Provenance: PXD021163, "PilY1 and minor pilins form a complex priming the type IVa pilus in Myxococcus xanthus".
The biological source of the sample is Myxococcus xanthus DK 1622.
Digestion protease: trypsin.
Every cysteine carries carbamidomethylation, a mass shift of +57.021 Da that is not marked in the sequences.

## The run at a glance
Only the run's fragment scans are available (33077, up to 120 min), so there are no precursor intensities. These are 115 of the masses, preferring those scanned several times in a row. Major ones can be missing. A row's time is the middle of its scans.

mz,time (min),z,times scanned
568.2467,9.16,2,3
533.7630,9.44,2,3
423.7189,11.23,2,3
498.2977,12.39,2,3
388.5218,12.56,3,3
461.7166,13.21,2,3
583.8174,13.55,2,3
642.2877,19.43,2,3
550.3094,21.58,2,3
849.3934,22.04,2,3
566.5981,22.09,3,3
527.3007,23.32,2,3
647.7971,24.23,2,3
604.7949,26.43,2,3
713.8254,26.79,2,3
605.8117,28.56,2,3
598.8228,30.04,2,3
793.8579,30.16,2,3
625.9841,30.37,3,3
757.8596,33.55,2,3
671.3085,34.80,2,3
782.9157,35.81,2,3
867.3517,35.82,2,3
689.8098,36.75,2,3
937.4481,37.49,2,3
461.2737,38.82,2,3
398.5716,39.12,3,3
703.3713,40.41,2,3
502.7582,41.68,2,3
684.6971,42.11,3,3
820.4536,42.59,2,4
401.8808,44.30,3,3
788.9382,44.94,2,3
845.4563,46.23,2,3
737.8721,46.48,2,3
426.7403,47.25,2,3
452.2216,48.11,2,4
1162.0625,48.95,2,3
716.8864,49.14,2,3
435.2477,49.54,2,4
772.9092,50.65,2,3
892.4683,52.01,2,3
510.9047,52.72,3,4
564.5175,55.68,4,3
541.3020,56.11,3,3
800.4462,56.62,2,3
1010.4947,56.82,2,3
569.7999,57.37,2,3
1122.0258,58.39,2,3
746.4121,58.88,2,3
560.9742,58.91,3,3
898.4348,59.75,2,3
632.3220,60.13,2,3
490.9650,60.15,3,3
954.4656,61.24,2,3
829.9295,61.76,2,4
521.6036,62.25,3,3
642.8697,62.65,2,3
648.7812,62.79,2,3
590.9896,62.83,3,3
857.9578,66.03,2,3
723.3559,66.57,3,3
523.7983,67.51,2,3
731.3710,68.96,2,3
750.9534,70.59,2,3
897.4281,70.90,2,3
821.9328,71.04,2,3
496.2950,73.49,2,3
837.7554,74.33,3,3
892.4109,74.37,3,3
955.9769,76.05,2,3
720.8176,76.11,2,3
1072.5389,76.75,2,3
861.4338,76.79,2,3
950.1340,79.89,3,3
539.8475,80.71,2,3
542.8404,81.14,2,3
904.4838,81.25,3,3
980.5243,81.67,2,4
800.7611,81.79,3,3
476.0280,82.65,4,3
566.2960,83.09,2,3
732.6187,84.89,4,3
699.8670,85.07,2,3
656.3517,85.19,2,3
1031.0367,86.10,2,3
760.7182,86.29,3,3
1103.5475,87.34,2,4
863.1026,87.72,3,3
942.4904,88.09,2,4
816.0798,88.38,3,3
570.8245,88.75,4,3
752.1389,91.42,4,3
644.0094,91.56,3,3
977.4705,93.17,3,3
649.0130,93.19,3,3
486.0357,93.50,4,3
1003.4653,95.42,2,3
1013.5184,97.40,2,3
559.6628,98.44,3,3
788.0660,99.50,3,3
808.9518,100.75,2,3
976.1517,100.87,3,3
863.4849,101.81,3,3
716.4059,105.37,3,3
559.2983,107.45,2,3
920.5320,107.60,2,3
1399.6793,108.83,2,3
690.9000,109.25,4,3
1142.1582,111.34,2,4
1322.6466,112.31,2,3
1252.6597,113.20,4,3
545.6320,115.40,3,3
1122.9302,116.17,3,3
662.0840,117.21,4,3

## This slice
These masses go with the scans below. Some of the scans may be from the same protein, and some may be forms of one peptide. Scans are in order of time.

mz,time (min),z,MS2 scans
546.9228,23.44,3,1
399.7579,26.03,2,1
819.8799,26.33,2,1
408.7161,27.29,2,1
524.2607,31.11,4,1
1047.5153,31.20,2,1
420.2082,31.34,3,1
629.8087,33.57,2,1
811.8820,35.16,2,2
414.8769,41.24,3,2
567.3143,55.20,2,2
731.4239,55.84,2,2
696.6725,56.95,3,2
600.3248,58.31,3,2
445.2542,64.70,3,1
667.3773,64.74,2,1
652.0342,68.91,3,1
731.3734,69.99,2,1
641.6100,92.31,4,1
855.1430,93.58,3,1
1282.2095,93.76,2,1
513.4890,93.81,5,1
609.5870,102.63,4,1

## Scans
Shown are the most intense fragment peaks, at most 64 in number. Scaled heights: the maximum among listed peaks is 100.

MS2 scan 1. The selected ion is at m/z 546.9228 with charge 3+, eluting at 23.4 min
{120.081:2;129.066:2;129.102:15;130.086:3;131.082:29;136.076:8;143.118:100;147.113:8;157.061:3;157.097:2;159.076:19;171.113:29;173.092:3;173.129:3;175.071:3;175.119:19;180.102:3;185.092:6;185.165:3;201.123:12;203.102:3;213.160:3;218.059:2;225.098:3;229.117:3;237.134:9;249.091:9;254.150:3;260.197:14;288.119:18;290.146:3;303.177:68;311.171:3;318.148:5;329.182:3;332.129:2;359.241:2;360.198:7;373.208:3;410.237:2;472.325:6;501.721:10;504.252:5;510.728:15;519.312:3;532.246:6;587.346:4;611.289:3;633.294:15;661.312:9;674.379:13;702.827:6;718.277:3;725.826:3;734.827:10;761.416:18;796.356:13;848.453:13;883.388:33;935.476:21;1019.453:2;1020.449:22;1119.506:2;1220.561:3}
Proposed peptide: GLM(ox)TTVHSYTNDQR
Confidence in the match: 0.99
From: Glyceraldehyde-3-phosphate dehydrogenase (gapA, Q1D8J1)
Interpreted peaks: 175.119 y1, 303.177 y2, 532.246 y4, 633.294 y5, 796.356 y6, 883.388 y7, 1020.449 y8, 510.728 y8(2+), 1119.506 y9, 1220.561 y10, 661.312 y11(2+), 734.827 y12(2+), 171.113 b2, 318.148 b3, 611.289 b11(2+), 501.721 y8-18(2+), 702.827 y12-64(2+), 725.826 y12-18(2+), 254.150 b3-64, 143.118 a2, 173.129 internal TV-28, 185.092 internal TT-18, 201.123 internal TV, 203.102 internal TT, 225.098 internal HS, 237.134 internal VH, 249.091 internal M(ox)T, 136.076 immonium Y
Further peaks fit a co-eluting peptide: SASSSSDILAR (2+), giving 159.076 b2, 359.241 y3, 472.325 y4, 674.379 y6, 761.416 y7, 935.476 y9

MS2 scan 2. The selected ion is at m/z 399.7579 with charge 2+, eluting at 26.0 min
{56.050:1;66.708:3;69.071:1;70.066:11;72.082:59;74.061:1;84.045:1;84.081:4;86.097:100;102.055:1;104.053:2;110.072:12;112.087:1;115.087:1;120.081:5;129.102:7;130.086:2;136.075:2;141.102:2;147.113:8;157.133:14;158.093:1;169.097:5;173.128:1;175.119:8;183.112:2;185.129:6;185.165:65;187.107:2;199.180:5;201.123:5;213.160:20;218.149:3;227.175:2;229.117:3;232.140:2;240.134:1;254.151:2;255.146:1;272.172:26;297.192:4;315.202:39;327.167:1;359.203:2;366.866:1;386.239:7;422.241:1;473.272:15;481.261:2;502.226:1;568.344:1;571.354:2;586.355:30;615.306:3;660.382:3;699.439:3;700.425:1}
Proposed peptide: VIISAPAK
Confidence in the match: 0.99
From: Glyceraldehyde-3-phosphate dehydrogenase (gapA, Q1D8J1)
Interpreted peaks: 147.113 y1, 218.149 y2, 315.202 y3, 386.239 y4, 473.272 y5, 586.355 y6, 699.439 y7, 213.160 b2, 129.102 y1-18, 130.086 y1-17, 201.123 y2-17, 297.192 y3-18, 568.344 y6-18, 185.165 a2, 141.102 internal AP-28, 169.097 internal AP, 199.180 internal II-28, 227.175 internal II, 240.134 internal APA, 327.167 internal SAPA, 70.066 immonium P, 72.082 immonium V, 84.081 immonium K-17, 86.097 immonium L/I

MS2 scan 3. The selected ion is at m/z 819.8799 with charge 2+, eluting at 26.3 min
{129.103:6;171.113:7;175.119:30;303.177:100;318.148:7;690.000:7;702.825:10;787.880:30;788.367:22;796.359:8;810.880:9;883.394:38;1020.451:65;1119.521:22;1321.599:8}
Same neutral mass as scan 1, in a different charge state, but 3 min later. Shared peaks include scan 1's b2, b3, y1, y2, y6, y7, y8 and y9.
Proposed peptide: GLM(ox)TTVHSYTNDQR
Confidence in the match: 0.99
From: Glyceraldehyde-3-phosphate dehydrogenase (gapA, Q1D8J1)
Interpreted peaks: 175.119 y1, 303.177 y2, 796.359 y6, 883.394 y7, 1020.451 y8, 1119.521 y9, 171.113 b2, 318.148 b3, 787.880 prec-64(2+), 810.880 prec-18(2+)

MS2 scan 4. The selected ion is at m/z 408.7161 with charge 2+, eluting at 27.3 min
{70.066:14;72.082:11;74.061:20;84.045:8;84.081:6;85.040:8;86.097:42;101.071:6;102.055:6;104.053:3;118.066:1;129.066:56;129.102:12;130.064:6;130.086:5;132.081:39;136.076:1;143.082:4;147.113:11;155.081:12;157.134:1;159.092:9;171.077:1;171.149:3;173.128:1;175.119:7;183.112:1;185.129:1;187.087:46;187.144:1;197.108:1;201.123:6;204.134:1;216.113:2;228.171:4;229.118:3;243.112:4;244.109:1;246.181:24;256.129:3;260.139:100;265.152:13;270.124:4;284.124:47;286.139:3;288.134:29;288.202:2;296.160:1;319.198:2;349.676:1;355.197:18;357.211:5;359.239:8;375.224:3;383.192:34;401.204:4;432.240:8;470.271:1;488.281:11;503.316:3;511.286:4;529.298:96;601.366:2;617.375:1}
Proposed peptide: TWPGEVK
Confidence in the match: 0.99
From: Glyceraldehyde-3-phosphate dehydrogenase (gapA, Q1D8J1)
Interpreted peaks: 147.113 y1, 246.181 y2, 375.224 y3, 432.240 y4, 529.298 y5, 265.152 y5(2+), 288.134 b2, 129.102 y1-18, 130.086 y1-17, 228.171 y2-18, 357.211 y3-18, 511.286 y5-18, 349.676 y6-17(2+), 270.124 b2-18, 74.061 a1, 260.139 a2, 155.081 internal PG, 201.123 internal EV-28, 229.118 internal EV, 284.124 internal PGE, 286.139 internal GEV, 383.192 internal PGEV, 70.066 immonium P, 72.082 immonium V, 84.045 immonium E-18, 84.081 immonium K-17, 102.055 immonium E, 159.092 immonium W

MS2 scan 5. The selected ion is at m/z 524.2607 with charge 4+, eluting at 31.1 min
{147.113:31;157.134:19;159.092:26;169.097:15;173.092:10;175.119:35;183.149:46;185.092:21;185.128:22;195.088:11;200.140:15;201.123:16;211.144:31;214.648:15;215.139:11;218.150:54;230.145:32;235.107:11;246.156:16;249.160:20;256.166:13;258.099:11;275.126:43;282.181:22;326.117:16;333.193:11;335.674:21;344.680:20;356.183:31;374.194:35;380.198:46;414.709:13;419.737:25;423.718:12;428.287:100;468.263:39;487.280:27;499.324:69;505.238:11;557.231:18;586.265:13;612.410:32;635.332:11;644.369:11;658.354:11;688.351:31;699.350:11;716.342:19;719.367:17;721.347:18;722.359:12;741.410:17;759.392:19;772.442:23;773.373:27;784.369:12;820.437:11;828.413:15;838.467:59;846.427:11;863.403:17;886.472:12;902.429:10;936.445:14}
Proposed peptide: HHVISNASCTTNCLAPIAK
Confidence in the match: 0.99
From: Glyceraldehyde-3-phosphate dehydrogenase (gapA, Q1D8J1)
Interpreted peaks: 147.113 y1, 218.150 y2, 428.287 y4, 214.648 y4(2+), 499.324 y5, 612.410 y6, 772.442 y7, 275.126 b2, 374.194 b3, 487.280 b4, 688.351 b6, 344.680 b6(2+), 759.392 b7, 380.198 b7(2+), 846.427 b8, 423.718 b8(2+), 200.140 y2-18, 201.123 y2-17, 356.183 b3-18, 335.674 b6-18(2+), 828.413 b8-18, 414.709 b8-18(2+), 157.134 internal LA-28, 169.097 internal AP, 183.149 internal PI-28, 185.128 internal LA, 211.144 internal PI, 282.181 internal LAP

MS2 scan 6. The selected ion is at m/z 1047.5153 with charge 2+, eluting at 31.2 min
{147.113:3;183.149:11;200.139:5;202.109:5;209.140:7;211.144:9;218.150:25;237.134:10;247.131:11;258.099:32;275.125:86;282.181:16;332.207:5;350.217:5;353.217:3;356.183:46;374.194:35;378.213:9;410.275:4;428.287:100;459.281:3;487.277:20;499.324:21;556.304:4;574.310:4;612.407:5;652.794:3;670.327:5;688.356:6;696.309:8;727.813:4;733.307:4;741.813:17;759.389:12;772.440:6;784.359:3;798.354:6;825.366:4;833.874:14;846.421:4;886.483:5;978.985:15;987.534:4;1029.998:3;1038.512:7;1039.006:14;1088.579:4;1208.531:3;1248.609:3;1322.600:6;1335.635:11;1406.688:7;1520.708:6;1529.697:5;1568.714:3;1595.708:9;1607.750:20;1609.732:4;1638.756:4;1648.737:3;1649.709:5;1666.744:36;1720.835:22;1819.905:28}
The same neutral mass as scan 5, at another charge and at about the same time. Recurring here: scan 5's b7, b8, y1, y2, y4, y5, y6 and y7.
Proposed peptide: HHVISNASCTTNCLAPIAK
Confidence in the match: 0.99
From: Glyceraldehyde-3-phosphate dehydrogenase (gapA, Q1D8J1)
Interpreted peaks: 147.113 y1, 218.150 y2, 428.287 y4, 499.324 y5, 612.407 y6, 772.440 y7, 886.483 y8, 987.534 y9, 1088.579 y10, 1248.609 y11, 1335.635 y12, 1406.688 y13, 1520.708 y14, 1607.750 y15, 1720.835 y16, 1819.905 y17, 978.985 y18(2+), 275.125 b2, 374.194 b3, 487.277 b4, 574.310 b5, 688.356 b6, 759.389 b7, 846.421 b8, 1322.600 b12, 741.813 b13(2+), 1595.708 b14, 798.354 b14(2+), 1666.744 b15, 833.874 b15(2+), 200.139 y2-18, 410.275 y4-18, 356.183 b3-18, 556.304 b5-18, 652.794 b12-18(2+), 733.307 b13-17(2+), 1648.737 b15-18, 1649.709 b15-17, 825.366 b15-17(2+), 247.131 a2, 459.281 a4, 1638.756 a15, 1038.512 prec-18(2+), 1039.006 prec-17(2+), 183.149 internal PI-28, 209.140 internal HV-28, 211.144 internal PI, 237.134 internal HV, 282.181 internal LAP, 350.217 internal HVI, 353.217 internal APIA

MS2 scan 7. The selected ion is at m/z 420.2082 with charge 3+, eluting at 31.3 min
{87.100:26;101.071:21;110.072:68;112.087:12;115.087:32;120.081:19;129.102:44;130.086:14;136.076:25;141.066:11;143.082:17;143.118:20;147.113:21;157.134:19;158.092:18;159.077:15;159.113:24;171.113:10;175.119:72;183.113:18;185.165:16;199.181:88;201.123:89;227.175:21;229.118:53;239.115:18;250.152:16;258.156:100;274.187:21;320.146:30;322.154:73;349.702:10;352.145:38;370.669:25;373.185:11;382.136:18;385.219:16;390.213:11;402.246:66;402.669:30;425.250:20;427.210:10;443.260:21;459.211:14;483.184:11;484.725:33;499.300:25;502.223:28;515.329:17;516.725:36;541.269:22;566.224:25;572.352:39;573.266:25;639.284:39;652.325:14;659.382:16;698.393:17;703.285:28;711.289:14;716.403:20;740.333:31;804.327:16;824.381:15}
Proposed peptide: ILDLTHEDM(ox)R
Confidence in the match: 0.99
From: Glyceraldehyde-3-phosphate dehydrogenase (gapA, Q1D8J1)
Interpreted peaks: 175.119 y1, 322.154 y2, 566.224 y4, 703.285 y5, 352.145 y5(2+), 804.327 y6, 402.669 y6(2+), 459.211 y7(2+), 516.725 y8(2+), 573.266 y9(2+), 227.175 b2, 158.092 y1-17, 258.156 y2-64, 373.185 y3-64, 502.223 y4-64, 639.284 y5-64, 320.146 y5-64(2+), 740.333 y6-64, 370.669 y6-64(2+), 427.210 y7-64(2+), 484.725 y8-64(2+), 541.269 y9-64(2+), 199.181 a2, 382.136 internal HED, 483.184 internal THED, 110.072 immonium H, 112.087 immonium R-17
Further peaks fit a co-eluting peptide: KNLSVGSGLQVR (3+), giving 274.187 y2, 402.246 y3, 443.260 b4, 515.329 y4, 572.352 y5, 659.382 y6, 716.403 y7

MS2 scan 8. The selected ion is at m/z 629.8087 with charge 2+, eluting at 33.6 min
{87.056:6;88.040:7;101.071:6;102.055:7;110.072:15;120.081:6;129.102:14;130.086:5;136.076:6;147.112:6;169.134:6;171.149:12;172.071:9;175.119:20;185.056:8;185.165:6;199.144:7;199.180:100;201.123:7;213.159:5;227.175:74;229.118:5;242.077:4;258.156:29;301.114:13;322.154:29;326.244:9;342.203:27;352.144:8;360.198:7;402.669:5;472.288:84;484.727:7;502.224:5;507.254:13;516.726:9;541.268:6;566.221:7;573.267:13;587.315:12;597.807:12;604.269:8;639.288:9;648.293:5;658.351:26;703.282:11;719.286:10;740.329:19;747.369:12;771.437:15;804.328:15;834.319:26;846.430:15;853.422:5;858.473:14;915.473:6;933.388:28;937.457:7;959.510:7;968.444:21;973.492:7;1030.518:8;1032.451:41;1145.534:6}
The same neutral mass as scan 7, at another charge, but 2 min later. Shared peaks include scan 7's y2, y4, y5, y5(2+), y6, y6(2+), y8(2+) and y9(2+).
Proposed peptide: ILDLTHEDM(ox)R
Confidence in the match: 0.99
From: Glyceraldehyde-3-phosphate dehydrogenase (gapA, Q1D8J1)
Interpreted peaks: 175.119 y1, 322.154 y2, 566.221 y4, 703.282 y5, 352.144 y5(2+), 804.328 y6, 402.669 y6(2+), 1032.451 y8, 516.726 y8(2+), 1145.534 y9, 573.267 y9(2+), 227.175 b2, 342.203 b3, 937.457 b8, 258.156 y2-64, 502.224 y4-64, 639.288 y5-64, 740.329 y6-64, 968.444 y8-64, 484.727 y8-64(2+), 541.268 y9-64(2+), 199.180 a2, 597.807 prec-64(2+), 201.123 internal LD-28, 229.118 internal LD, 88.040 immonium D, 102.055 immonium E, 110.072 immonium H
Further peaks fit a co-eluting peptide: NGEIVVVDDSGR (2+), giving 172.071 b2, 301.114 b3, 648.293 y6, 846.430 y8, 959.510 y9

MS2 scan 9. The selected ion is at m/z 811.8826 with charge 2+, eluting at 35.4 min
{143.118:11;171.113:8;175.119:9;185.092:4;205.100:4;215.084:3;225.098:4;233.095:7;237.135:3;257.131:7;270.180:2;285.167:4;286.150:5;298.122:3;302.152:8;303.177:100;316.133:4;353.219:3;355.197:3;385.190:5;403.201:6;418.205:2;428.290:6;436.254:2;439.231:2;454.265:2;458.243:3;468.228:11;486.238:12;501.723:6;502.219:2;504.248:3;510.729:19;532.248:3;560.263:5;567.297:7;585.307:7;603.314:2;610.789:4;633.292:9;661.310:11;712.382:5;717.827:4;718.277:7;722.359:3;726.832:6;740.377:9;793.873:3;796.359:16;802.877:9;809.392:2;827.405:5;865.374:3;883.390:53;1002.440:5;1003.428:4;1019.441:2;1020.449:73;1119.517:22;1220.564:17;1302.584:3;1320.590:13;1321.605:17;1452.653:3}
Compared with scan 3, this peptide measures about 15.99 Da lighter. Shared peaks include scan 3's b2, y1, y2, y6, y7, y8 and y9. Shifted by that mass: that scan's b3 to 302.152.
Proposed peptide: GLMTTVHSYTNDQR
Confidence in the match: 0.99
From: Glyceraldehyde-3-phosphate dehydrogenase (gapA, Q1D8J1)
Interpreted peaks: 175.119 y1, 303.177 y2, 418.205 y3, 532.248 y4, 633.292 y5, 796.359 y6, 883.390 y7, 1020.449 y8, 510.729 y8(2+), 1119.517 y9, 560.263 y9(2+), 1220.564 y10, 610.789 y10(2+), 1321.605 y11, 661.310 y11(2+), 1452.653 y12, 726.832 y12(2+), 171.113 b2, 302.152 b3, 403.201 b4, 504.248 b5, 603.314 b6, 740.377 b7, 827.405 b8, 1320.590 b12, 285.167 y2-18, 286.150 y2-17, 865.374 y7-18, 1002.440 y8-18, 1003.428 y8-17, 501.723 y8-18(2+), 502.219 y8-17(2+), 717.827 y12-18(2+), 385.190 b4-18, 486.238 b5-18, 585.307 b6-18, 722.359 b7-18, 809.392 b8-18, 1302.584 b12-18, 143.118 a2, 712.382 a7, 802.877 prec-18(2+), 205.100 internal MT-28, 215.084 internal MT-18, 225.098 internal HS, 233.095 internal MT, 237.135 internal VH, 439.231 internal TTVH

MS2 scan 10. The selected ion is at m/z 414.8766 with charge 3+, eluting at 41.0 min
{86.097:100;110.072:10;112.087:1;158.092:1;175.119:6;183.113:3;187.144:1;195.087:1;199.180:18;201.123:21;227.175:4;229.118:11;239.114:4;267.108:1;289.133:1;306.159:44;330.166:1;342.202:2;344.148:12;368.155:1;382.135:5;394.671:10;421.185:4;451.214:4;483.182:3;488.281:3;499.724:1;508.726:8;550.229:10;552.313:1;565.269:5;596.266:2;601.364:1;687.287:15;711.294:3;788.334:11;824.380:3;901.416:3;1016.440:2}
Relative to scan 7, the neutral mass is about 15.99 Da lighter. The peaks in common include scan 7's b2 and y1. Moved by the same mass, divided by the ion's charge: that scan's y2 to 306.159, y4 to 550.229, y5 to 687.287, y5(2+) to 344.148, y6 to 788.334.
Proposed peptide: ILDLTHEDMR
Confidence in the match: 0.99
From: Glyceraldehyde-3-phosphate dehydrogenase (gapA, Q1D8J1)
Interpreted peaks: 175.119 y1, 306.159 y2, 421.185 y3, 550.229 y4, 687.287 y5, 344.148 y5(2+), 788.334 y6, 394.671 y6(2+), 901.416 y7, 451.214 y7(2+), 1016.440 y8, 508.726 y8(2+), 565.269 y9(2+), 227.175 b2, 342.202 b3, 158.092 y1-17, 289.133 y2-17, 267.108 y4-17(2+), 499.724 y8-18(2+), 199.180 a2, 201.123 internal LD-28, 229.118 internal LD, 239.114 internal TH, 330.166 internal DLT, 368.155 internal THE, 382.135 internal HED, 483.182 internal THED, 86.097 immonium L/I, 110.072 immonium H, 112.087 immonium R-17

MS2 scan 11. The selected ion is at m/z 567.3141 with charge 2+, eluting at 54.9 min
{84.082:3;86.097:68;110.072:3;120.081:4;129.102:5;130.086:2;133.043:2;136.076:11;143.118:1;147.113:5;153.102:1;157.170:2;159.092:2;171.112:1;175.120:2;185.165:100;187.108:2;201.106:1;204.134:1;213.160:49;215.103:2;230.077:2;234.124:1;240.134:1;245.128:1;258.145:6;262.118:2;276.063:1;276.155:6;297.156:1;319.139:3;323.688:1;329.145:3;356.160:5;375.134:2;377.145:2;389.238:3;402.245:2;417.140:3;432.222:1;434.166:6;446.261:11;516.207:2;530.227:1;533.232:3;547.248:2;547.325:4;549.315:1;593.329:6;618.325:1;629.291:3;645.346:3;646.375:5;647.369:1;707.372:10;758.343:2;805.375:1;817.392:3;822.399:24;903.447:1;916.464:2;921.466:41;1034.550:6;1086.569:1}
Proposed peptide: VLVDNFGIEK
Confidence in the match: 0.99
From: Glyceraldehyde-3-phosphate dehydrogenase (gapA, Q1D8J1)
Interpreted peaks: 147.113 y1, 276.155 y2, 389.238 y3, 446.261 y4, 593.329 y5, 707.372 y6, 822.399 y7, 921.466 y8, 1034.550 y9, 213.160 b2, 129.102 y1-18, 130.086 y1-17, 258.145 y2-18, 805.375 y7-17, 185.165 a2, 143.118 internal GI-28, 171.112 internal GI, 187.108 internal VD-28, 215.103 internal VD, 230.077 internal DN, 234.124 internal NF-28, 262.118 internal NF, 319.139 internal NFG, 329.145 internal VDN, 377.145 internal DNF, 432.222 internal NFGI, 434.166 internal DNFG, 84.082 immonium K-17, 86.097 immonium L/I, 120.081 immonium F
Further peaks fit a co-eluting peptide: YPSEHGIVGDGWLNR (3+), giving 175.120 y1, 402.245 y3, 645.346 y5, 817.392 y7, 916.464 y8, 1086.569 y10

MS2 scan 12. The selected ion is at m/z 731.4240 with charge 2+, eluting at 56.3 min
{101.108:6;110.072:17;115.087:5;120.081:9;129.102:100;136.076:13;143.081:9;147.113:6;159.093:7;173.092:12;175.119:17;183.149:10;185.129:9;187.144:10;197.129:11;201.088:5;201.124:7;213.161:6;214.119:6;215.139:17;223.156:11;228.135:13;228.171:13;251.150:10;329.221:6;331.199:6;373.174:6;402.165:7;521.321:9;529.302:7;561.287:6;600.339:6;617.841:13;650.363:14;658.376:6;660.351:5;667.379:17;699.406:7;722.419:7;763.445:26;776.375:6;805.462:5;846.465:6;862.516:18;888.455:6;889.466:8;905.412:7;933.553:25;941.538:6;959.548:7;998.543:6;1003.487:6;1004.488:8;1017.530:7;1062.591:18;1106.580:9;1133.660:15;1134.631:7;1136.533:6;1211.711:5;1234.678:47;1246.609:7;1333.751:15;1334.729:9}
Proposed peptide: KVTAEAVIEAFRK
Confidence in the match: 0.99
From: Glyceraldehyde-3-phosphate dehydrogenase (gapA, Q1D8J1)
Interpreted peaks: 147.113 y1, 521.321 y4, 650.363 y5, 763.445 y6, 862.516 y7, 933.553 y8, 1062.591 y9, 1234.678 y11, 617.841 y11(2+), 1333.751 y12, 667.379 y12(2+), 228.171 b2, 329.221 b3, 529.302 b5, 600.339 b6, 699.406 b7, 941.538 b9, 658.376 b12(2+), 129.102 y1-18, 101.108 a1, 722.419 prec-18(2+), 373.174 internal TAEA, 120.081 immonium F
Further peaks fit a co-eluting peptide: AAATEQLDVWAER (2+), giving 143.081 b2, 175.119 y1, 214.119 b3, 660.351 y5, 888.455 y7, 1246.609 y10

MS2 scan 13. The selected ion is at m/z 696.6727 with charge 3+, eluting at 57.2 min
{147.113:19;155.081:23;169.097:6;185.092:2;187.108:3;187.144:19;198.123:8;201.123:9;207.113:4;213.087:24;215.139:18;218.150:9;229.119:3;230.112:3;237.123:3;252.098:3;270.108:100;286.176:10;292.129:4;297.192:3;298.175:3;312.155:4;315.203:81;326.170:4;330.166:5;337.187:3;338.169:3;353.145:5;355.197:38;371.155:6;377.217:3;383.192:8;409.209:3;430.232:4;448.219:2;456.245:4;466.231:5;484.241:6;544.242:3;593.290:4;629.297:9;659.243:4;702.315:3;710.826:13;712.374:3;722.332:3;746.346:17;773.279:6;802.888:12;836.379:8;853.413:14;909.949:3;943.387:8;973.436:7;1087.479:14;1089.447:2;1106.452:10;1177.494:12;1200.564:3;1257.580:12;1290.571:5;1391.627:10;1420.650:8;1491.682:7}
Proposed peptide: GPDITIAYGINHNEYDPAK
Confidence in the match: 0.99
From: Glyceraldehyde-3-phosphate dehydrogenase (gapA, Q1D8J1)
Interpreted peaks: 147.113 y1, 218.150 y2, 315.203 y3, 430.232 y4, 593.290 y5, 722.332 y6, 836.379 y7, 973.436 y8, 1087.479 y9, 544.242 y9(2+), 1200.564 y10, 1257.580 y11, 629.297 y11(2+), 1420.650 y12, 710.826 y12(2+), 1491.682 y13, 746.346 y13(2+), 802.888 y14(2+), 853.413 y15(2+), 909.949 y16(2+), 155.081 b2, 270.108 b3, 383.192 b4, 484.241 b5, 201.123 y2-17, 297.192 y3-18, 298.175 y3-17, 702.315 y12-17(2+), 252.098 b3-18, 466.231 b5-18, 355.197 a4, 456.245 a5, 169.097 internal PA, 185.092 internal PD-28, 187.144 internal IT-28, 213.087 internal PD, 215.139 internal IT, 229.119 internal DI, 286.176 internal TIA, 292.129 internal AYG, 312.155 internal DIT-18, 326.170 internal PDI, 330.166 internal DIT, 448.219 internal YGIN

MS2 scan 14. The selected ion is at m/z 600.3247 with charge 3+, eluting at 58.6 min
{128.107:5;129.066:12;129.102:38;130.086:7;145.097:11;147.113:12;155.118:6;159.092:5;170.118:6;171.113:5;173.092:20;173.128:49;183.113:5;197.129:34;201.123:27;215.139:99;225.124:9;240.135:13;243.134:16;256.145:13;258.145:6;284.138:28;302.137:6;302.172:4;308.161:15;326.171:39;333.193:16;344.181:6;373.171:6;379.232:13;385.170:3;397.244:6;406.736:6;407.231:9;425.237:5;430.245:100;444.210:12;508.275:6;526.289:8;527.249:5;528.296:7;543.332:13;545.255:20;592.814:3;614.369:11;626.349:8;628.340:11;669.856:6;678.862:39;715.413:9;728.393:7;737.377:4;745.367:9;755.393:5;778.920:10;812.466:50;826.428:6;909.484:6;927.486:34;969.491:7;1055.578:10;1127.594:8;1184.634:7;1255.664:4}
Proposed peptide: EITVTAEKDPTALPWK
Confidence in the match: 0.99
From: Glyceraldehyde-3-phosphate dehydrogenase (gapA, Q1D8J1)
Interpreted peaks: 147.113 y1, 333.193 y2, 430.245 y3, 543.332 y4, 614.369 y5, 715.413 y6, 812.466 y7, 406.736 y7(2+), 927.486 y8, 1055.578 y9, 528.296 y9(2+), 1184.634 y10, 592.814 y10(2+), 1255.664 y11, 628.340 y11(2+), 678.862 y12(2+), 728.393 y13(2+), 778.920 y14(2+), 243.134 b2, 344.181 b3, 129.102 y1-18, 130.086 y1-17, 909.484 y8-18, 669.856 y12-18(2+), 225.124 b2-18, 326.171 b3-18, 425.237 b4-18, 526.289 b5-18, 969.491 b9-18, 215.139 a2, 145.097 internal TA-28, 173.092 internal TA, 173.128 internal TV-28, 183.113 internal TV-18, 201.123 internal TV, 240.135 internal EK-18, 256.145 internal PW-28, 258.145 internal EK, 284.138 internal PW, 302.137 internal TAE, 302.172 internal TVT, 373.171 internal EKD, 385.170 internal DPTA, 444.210 internal AEKD, 159.092 immonium W

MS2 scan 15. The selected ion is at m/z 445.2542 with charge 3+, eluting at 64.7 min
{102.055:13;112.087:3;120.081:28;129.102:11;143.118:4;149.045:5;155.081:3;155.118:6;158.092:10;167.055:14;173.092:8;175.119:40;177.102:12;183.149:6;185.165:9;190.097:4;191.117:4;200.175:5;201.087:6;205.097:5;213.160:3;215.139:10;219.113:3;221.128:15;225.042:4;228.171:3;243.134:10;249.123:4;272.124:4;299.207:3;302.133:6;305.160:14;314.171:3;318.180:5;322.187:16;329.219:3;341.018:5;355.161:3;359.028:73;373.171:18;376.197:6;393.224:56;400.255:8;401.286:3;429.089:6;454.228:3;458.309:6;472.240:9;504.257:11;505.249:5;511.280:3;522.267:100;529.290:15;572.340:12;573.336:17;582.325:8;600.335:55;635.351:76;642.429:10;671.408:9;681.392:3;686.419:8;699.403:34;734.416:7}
Relative to scan 12, this peptide measures about 128.09 Da lighter. The peaks in common include scan 12's b2, b3, b6 and b7. Shifted by that mass: that scan's y4 to 393.224 (y3 here), y5 to 522.267 (y4 here), y6 to 635.351 (y5 here), y7 to 734.416 (y6 here).
Proposed peptide: KVTAEAVIEAFR
Confidence in the match: 0.99
From: Glyceraldehyde-3-phosphate dehydrogenase (gapA, Q1D8J1)
Interpreted peaks: 175.119 y1, 322.187 y2, 393.224 y3, 522.267 y4, 635.351 y5, 318.180 y5(2+), 734.416 y6, 228.171 b2, 329.219 b3, 400.255 b4, 600.335 b6, 699.403 b7, 158.092 y1-17, 305.160 y2-17, 376.197 y3-17, 504.257 y4-18, 582.325 b6-18, 681.392 b7-18, 200.175 a2, 572.340 a6, 671.408 a7, 155.081 internal TA-18, 173.092 internal TA, 185.165 internal VI-28, 191.117 internal AF-28, 201.087 internal AE, 213.160 internal VI, 215.139 internal IE-28, 219.113 internal AF, 243.134 internal IE, 272.124 internal AEA, 302.133 internal TAE, 314.171 internal IEA, 373.171 internal TAEA, 102.055 immonium E, 112.087 immonium R-17, 120.081 immonium F

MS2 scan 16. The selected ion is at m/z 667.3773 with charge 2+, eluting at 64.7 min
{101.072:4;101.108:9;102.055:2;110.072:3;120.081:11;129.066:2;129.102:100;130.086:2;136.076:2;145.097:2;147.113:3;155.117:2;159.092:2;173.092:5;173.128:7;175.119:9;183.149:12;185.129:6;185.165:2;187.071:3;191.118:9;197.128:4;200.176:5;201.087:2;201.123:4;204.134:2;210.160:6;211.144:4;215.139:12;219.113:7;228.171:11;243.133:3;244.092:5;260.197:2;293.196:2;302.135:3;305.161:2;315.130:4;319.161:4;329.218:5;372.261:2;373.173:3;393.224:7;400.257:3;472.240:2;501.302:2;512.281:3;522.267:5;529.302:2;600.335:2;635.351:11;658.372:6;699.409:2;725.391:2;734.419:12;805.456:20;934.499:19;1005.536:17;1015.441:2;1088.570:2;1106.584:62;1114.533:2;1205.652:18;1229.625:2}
The same neutral mass as scan 15, in a different charge state and at about the same time. The peaks in common include scan 15's b4, b6, b7, y1, y3, y4, y5 and y6.
Proposed peptide: KVTAEAVIEAFR
Confidence in the match: 0.99
From: Glyceraldehyde-3-phosphate dehydrogenase (gapA, Q1D8J1)
Interpreted peaks: 175.119 y1, 393.224 y3, 522.267 y4, 635.351 y5, 734.419 y6, 805.456 y7, 934.499 y8, 1005.536 y9, 1106.584 y10, 1205.652 y11, 228.171 b2, 329.218 b3, 400.257 b4, 529.302 b5, 600.335 b6, 699.409 b7, 305.161 y2-17, 1088.570 y10-18, 210.160 b2-18, 211.144 b2-17, 101.108 a1, 200.176 a2, 372.261 a4, 501.302 a5, 658.372 prec-18(2+), 145.097 internal TA-28, 173.092 internal TA, 173.128 internal VT-28, 191.118 internal AF-28, 201.087 internal AE, 201.123 internal VT, 215.139 internal IE-28, 219.113 internal AF, 243.133 internal IE, 302.135 internal TAE, 373.173 internal TAEA, 102.055 immonium E, 120.081 immonium F

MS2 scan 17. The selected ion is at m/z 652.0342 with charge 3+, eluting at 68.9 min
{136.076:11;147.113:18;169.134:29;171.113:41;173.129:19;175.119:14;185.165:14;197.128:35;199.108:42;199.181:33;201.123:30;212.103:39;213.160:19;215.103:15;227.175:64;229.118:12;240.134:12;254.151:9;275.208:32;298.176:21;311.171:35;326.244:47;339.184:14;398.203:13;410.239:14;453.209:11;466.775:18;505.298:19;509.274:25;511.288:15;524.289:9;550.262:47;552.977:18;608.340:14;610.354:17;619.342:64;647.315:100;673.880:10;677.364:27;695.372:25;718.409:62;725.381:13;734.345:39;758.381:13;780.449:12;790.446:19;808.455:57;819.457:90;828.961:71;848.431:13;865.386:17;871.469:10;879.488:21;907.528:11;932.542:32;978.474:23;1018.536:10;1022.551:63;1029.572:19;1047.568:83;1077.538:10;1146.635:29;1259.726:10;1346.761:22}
Proposed peptide: VPTPNVSLVDLTVNTEKK
Confidence in the match: 0.90
Close rivals: PVTPNVSLVDLTVNTEKK (0.05)
From: Glyceraldehyde-3-phosphate dehydrogenase (gapA, Q1D8J1)
Interpreted peaks for the first candidate: 147.113 y1, 275.208 y2, 505.298 y4, 619.342 y5, 718.409 y6, 819.457 y7, 932.542 y8, 466.775 y8(2+), 1047.568 y9, 524.289 y9(2+), 1146.635 y10, 1259.726 y11, 1346.761 y12, 673.880 y12(2+), 828.961 y15(2+), 552.977 y15(3+), 879.488 y16(2+), 197.128 b2, 298.176 b3, 509.274 b5, 608.340 b6, 695.372 b7, 808.455 b8, 907.528 b9, 1022.551 b10, 677.364 b7-18, 790.446 b8-18, 169.134 a2, 171.113 internal PT-28, 173.129 internal SL-28, 185.165 internal LV-28, 199.108 internal PT, 201.123 internal SL, 212.103 internal PN, 213.160 internal LV, 215.103 internal VD, 229.118 internal DL, 311.171 internal PNV, 398.203 internal PNVS, 511.288 internal PNVSL, 610.354 internal PNVSLV
Further peaks fit a co-eluting peptide: LLVLMSPPPEHA (2+), giving 227.175 b2, 326.244 b3, 453.209 y4, 550.262 y5, 647.315 y6, 734.345 y7, 865.386 y8, 978.474 y9, 1077.538 y10

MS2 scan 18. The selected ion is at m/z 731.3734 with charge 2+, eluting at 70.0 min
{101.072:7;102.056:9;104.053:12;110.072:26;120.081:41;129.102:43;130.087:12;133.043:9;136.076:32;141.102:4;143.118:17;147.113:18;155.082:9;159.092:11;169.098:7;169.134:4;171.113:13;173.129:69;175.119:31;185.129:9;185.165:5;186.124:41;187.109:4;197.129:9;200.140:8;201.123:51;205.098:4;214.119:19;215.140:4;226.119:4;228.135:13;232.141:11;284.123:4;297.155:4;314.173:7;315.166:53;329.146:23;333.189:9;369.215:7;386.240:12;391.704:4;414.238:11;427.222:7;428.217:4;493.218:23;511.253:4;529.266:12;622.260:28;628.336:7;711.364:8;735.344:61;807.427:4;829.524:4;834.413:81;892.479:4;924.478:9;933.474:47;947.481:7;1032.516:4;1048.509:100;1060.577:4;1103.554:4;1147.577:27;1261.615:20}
Proposed peptide: SLNVDVVLECTGR
Confidence in the match: 0.99
From: Glyceraldehyde-3-phosphate dehydrogenase (gapA, Q1D8J1)
Interpreted peaks: 175.119 y1, 232.141 y2, 333.189 y3, 493.218 y4, 622.260 y5, 735.344 y6, 834.413 y7, 933.474 y8, 1048.509 y9, 1147.577 y10, 1261.615 y11, 201.123 b2, 315.166 b3, 414.238 b4, 529.266 b5, 628.336 b6, 297.155 b3-18, 511.253 b5-18, 173.129 a2, 386.240 a4, 186.124 internal NV-28, 200.140 internal LN-28, 214.119 internal NV, 228.135 internal LN, 314.173 internal VDV, 329.146 internal NVD, 428.217 internal NVDV, 102.056 immonium E, 133.043 immonium C(cam)

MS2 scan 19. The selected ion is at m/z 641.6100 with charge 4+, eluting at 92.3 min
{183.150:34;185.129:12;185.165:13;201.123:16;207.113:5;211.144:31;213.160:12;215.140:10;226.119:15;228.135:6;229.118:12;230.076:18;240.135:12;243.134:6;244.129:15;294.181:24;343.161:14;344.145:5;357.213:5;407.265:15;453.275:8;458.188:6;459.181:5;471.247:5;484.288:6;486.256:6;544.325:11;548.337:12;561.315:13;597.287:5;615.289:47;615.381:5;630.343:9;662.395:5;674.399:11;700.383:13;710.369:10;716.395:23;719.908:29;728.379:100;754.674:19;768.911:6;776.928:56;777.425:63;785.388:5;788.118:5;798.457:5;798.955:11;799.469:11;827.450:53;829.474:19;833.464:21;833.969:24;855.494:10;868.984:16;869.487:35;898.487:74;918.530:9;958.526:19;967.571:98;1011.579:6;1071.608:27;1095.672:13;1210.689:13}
Proposed peptide: KEDLEIVAINDLDKPAALAHLFK
Confidence in the match: 0.99
From: Glyceraldehyde-3-phosphate dehydrogenase (gapA, Q1D8J1)
Interpreted peaks: 294.181 y2, 407.265 y3, 544.325 y4, 799.469 y7, 967.571 y9, 484.288 y9(2+), 1095.672 y10, 548.337 y10(2+), 1210.689 y11, 662.395 y12(2+), 719.908 y13(2+), 776.928 y14(2+), 833.464 y15(2+), 868.984 y16(2+), 918.530 y17(2+), 486.256 b4, 615.289 b5, 728.379 b6, 827.450 b7, 898.487 b8, 1011.579 b9, 240.135 b2-18, 597.287 b5-18, 710.369 b6-18, 700.383 a6, 185.129 internal AI, 185.165 internal IV-28, 201.123 internal DL-28, 213.160 internal IV, 215.140 internal LE-28, 228.135 internal IN, 229.118 internal DL, 230.076 internal ND, 243.134 internal LE, 244.129 internal DK, 343.161 internal IND, 344.145 internal DLD, 357.213 internal LDK, 458.188 internal NDLD, 471.247 internal DLEI, 561.315 internal PAALAH, 777.425 y14(2+) 13C, 833.969 y15(2+) 13C

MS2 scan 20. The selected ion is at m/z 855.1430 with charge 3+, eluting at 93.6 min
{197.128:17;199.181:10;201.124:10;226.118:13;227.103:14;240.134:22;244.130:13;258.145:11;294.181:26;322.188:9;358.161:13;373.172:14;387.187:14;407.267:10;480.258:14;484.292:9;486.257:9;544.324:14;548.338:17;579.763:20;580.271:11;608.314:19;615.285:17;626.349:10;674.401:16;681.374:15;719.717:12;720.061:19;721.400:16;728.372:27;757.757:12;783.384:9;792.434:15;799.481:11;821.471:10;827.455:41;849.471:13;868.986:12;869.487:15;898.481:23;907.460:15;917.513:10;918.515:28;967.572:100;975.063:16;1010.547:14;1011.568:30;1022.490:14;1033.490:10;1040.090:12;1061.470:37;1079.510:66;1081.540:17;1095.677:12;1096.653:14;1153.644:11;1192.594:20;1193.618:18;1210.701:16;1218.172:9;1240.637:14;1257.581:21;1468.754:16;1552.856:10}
The same neutral mass as scan 19, in a different charge state. Shared peaks include that scan's y7, y9, y9(2+), y10, y10(2+), y11, y16(2+) and y17(2+).
Proposed peptide: KEDLEIVAINDLDKPAALAHLFK
Confidence in the match: 0.99
From: Glyceraldehyde-3-phosphate dehydrogenase (gapA, Q1D8J1)
Interpreted peaks: 294.181 y2, 407.267 y3, 544.324 y4, 799.481 y7, 967.572 y9, 484.292 y9(2+), 1095.677 y10, 548.338 y10(2+), 1210.701 y11, 1552.856 y14, 868.986 y16(2+), 918.515 y17(2+), 975.063 y18(2+), 1153.644 y21(2+), 1218.172 y22(2+), 258.145 b2, 373.172 b3, 486.257 b4, 728.372 b6, 827.455 b7, 898.481 b8, 1011.568 b9, 1240.637 b11, 1468.754 b13, 1010.547 b19(2+), 240.134 b2-18, 849.471 prec-17(3+), 244.130 internal DK, 322.188 internal LAH, 358.161 internal EDL, 869.487 y16(2+) 13C

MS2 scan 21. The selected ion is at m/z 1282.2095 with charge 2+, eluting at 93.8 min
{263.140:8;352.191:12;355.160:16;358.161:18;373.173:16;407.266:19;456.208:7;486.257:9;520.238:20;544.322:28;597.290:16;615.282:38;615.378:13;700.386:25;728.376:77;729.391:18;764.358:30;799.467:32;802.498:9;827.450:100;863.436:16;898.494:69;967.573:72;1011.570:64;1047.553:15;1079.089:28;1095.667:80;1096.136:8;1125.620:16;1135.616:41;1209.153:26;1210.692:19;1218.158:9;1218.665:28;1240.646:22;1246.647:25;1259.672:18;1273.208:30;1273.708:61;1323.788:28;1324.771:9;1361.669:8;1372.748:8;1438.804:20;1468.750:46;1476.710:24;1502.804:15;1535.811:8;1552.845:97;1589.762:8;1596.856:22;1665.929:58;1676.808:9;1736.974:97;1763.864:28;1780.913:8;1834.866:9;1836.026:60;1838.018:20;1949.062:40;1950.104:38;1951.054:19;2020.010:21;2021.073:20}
The same neutral mass as scan 20, at another charge and at about the same time. Recurring here: scan 20's y3, y4, y7, y9, y10, y11, y14 and y22(2+).
Proposed peptide: KEDLEIVAINDLDKPAALAHLFK
Confidence in the match: 0.99
From: Glyceraldehyde-3-phosphate dehydrogenase (gapA, Q1D8J1)
Interpreted peaks: 407.266 y3, 544.322 y4, 799.467 y7, 967.573 y9, 1095.667 y10, 1210.692 y11, 1323.788 y12, 1438.804 y13, 1552.845 y14, 1665.929 y15, 1736.974 y16, 1836.026 y17, 1096.136 y20(2+), 1218.158 y22(2+), 373.173 b3, 486.257 b4, 728.376 b6, 827.450 b7, 898.494 b8, 1011.570 b9, 1125.620 b10, 1240.646 b11, 1468.750 b13, 1596.856 b14, 1949.062 b18, 1079.089 b20(2+), 1135.616 b21(2+), 1209.153 b22(2+), 1535.811 y14-17, 355.160 b3-18, 597.290 b5-18, 700.386 a6, 1273.208 prec-18(2+), 1273.708 prec-17(2+), 358.161 internal EDL

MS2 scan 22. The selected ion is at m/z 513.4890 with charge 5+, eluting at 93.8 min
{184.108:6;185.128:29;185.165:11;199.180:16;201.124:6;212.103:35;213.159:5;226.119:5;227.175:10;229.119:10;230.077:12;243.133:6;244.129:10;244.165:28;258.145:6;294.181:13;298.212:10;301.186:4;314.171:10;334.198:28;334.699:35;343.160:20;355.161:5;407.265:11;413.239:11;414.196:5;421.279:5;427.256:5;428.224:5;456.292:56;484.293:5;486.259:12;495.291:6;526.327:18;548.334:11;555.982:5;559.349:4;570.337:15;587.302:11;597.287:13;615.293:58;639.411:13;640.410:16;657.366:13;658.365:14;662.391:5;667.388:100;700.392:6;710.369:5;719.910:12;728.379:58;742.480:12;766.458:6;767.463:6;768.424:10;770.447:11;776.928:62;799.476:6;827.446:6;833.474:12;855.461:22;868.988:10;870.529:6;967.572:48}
Same neutral mass as scan 20, in a different charge state and at about the same time. The peaks in common include that scan's b7, y2, y3, y7, y9, y9(2+), y10(2+) and y16(2+).
Proposed peptide: KEDLEIVAINDLDKPAALAHLFK
Confidence in the match: 0.99
From: Glyceraldehyde-3-phosphate dehydrogenase (gapA, Q1D8J1)
Interpreted peaks: 294.181 y2, 407.265 y3, 799.476 y7, 870.529 y8, 967.572 y9, 484.293 y9(2+), 548.334 y10(2+), 662.391 y12(2+), 719.910 y13(2+), 776.928 y14(2+), 833.474 y15(2+), 555.982 y15(3+), 868.988 y16(2+), 258.145 b2, 486.259 b4, 615.293 b5, 728.379 b6, 827.446 b7, 427.256 y8-17(2+), 768.424 y14-17(2+), 355.161 b3-18, 597.287 b5-18, 710.369 b6-18, 587.302 a5, 700.392 a6, 343.160 internal IND, 413.239 internal EIVA, 414.196 internal AIND
Further peaks fit a co-eluting peptide: ILALEVMVPNPAIR (3+), giving 227.175 b2, 298.212 b3, 456.292 y4, 570.337 y5, 639.411 b6, 667.388 y6, 766.458 y7, 770.447 b7

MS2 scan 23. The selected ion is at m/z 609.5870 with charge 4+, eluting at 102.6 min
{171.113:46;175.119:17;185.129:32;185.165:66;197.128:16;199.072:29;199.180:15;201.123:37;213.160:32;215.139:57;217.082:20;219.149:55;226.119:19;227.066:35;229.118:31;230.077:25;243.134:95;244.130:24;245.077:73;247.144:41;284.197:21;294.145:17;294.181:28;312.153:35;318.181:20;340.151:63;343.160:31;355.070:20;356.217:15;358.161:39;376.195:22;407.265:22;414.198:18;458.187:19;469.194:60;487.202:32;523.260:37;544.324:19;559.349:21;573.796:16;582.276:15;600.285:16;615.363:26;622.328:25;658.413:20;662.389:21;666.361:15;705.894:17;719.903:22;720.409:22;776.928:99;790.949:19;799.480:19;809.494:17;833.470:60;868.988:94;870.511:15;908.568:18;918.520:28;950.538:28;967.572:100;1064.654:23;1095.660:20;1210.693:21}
Relative to scan 21, this peptide measures about 128.09 Da lighter. Recurring here: scan 21's y3, y4, y7, y9, y10 and y11. Shifted by that mass: scan 21's b4 to 358.161 (b3 here), b6 to 600.285 (b5 here).
Proposed peptide: EDLEIVAINDLDKPAALAHLFK
Confidence in the match: 0.99
From: Glyceraldehyde-3-phosphate dehydrogenase (gapA, Q1D8J1)
Interpreted peaks: 294.181 y2, 407.265 y3, 544.324 y4, 615.363 y5, 799.480 y7, 870.511 y8, 967.572 y9, 1095.660 y10, 1210.693 y11, 662.389 y12(2+), 719.903 y13(2+), 776.928 y14(2+), 833.470 y15(2+), 868.988 y16(2+), 918.520 y17(2+), 245.077 b2, 358.161 b3, 487.202 b4, 600.285 b5, 356.217 y6-17(2+), 950.538 y9-17, 227.066 b2-18, 340.151 b3-18, 469.194 b4-18, 582.276 b5-18, 217.082 a2, 171.113 internal VA, 185.129 internal AI, 185.165 internal IV-28, 201.123 internal DL-28, 213.160 internal IV, 215.139 internal LE-28, 229.118 internal DL, 230.077 internal ND, 243.134 internal LE, 244.130 internal DK, 284.197 internal IVA, 343.160 internal IND, 414.198 internal AIND, 458.187 internal NDLD, 720.409 y13(2+) 13C

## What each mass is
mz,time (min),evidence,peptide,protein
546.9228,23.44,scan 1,GLM(ox)TTVHSYTNDQR,gapA
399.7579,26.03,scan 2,VIISAPAK,gapA
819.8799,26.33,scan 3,GLM(ox)TTVHSYTNDQR,gapA
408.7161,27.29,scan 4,TWPGEVK,gapA
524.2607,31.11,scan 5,HHVISNASCTTNCLAPIAK,gapA
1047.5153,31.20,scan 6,HHVISNASCTTNCLAPIAK,gapA
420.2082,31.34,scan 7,ILDLTHEDM(ox)R,gapA
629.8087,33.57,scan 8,ILDLTHEDM(ox)R,gapA
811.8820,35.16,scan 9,GLMTTVHSYTNDQR,gapA
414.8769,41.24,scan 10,ILDLTHEDMR,gapA
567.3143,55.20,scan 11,VLVDNFGIEK,gapA
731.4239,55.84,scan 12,KVTAEAVIEAFRK,gapA
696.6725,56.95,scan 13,GPDITIAYGINHNEYDPAK,gapA
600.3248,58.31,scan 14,EITVTAEKDPTALPWK,gapA
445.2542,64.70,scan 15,KVTAEAVIEAFR,gapA
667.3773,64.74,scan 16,KVTAEAVIEAFR,gapA
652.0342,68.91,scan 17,VPTPNVSLVDLTVNTEKK,gapA
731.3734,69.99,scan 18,SLNVDVVLECTGR,gapA
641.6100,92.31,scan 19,KEDLEIVAINDLDKPAALAHLFK,gapA
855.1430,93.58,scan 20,KEDLEIVAINDLDKPAALAHLFK,gapA
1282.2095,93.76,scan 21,KEDLEIVAINDLDKPAALAHLFK,gapA
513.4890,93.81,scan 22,KEDLEIVAINDLDKPAALAHLFK,gapA
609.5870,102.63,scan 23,EDLEIVAINDLDKPAALAHLFK,gapA

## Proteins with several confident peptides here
- Scans 1, 2, 3, 4, 5, 6, 7, 8, 9, 10, 11, 12, 13, 14, 15, 16, 17, 18, 19, 20, 21, 22 and 23: 14 peptides of Glyceraldehyde-3-phosphate dehydrogenase (gapA, Q1D8J1). These scans cover residues 25-47, 54-60, 72-100, 118-197 and 235-264 of its 336 residues.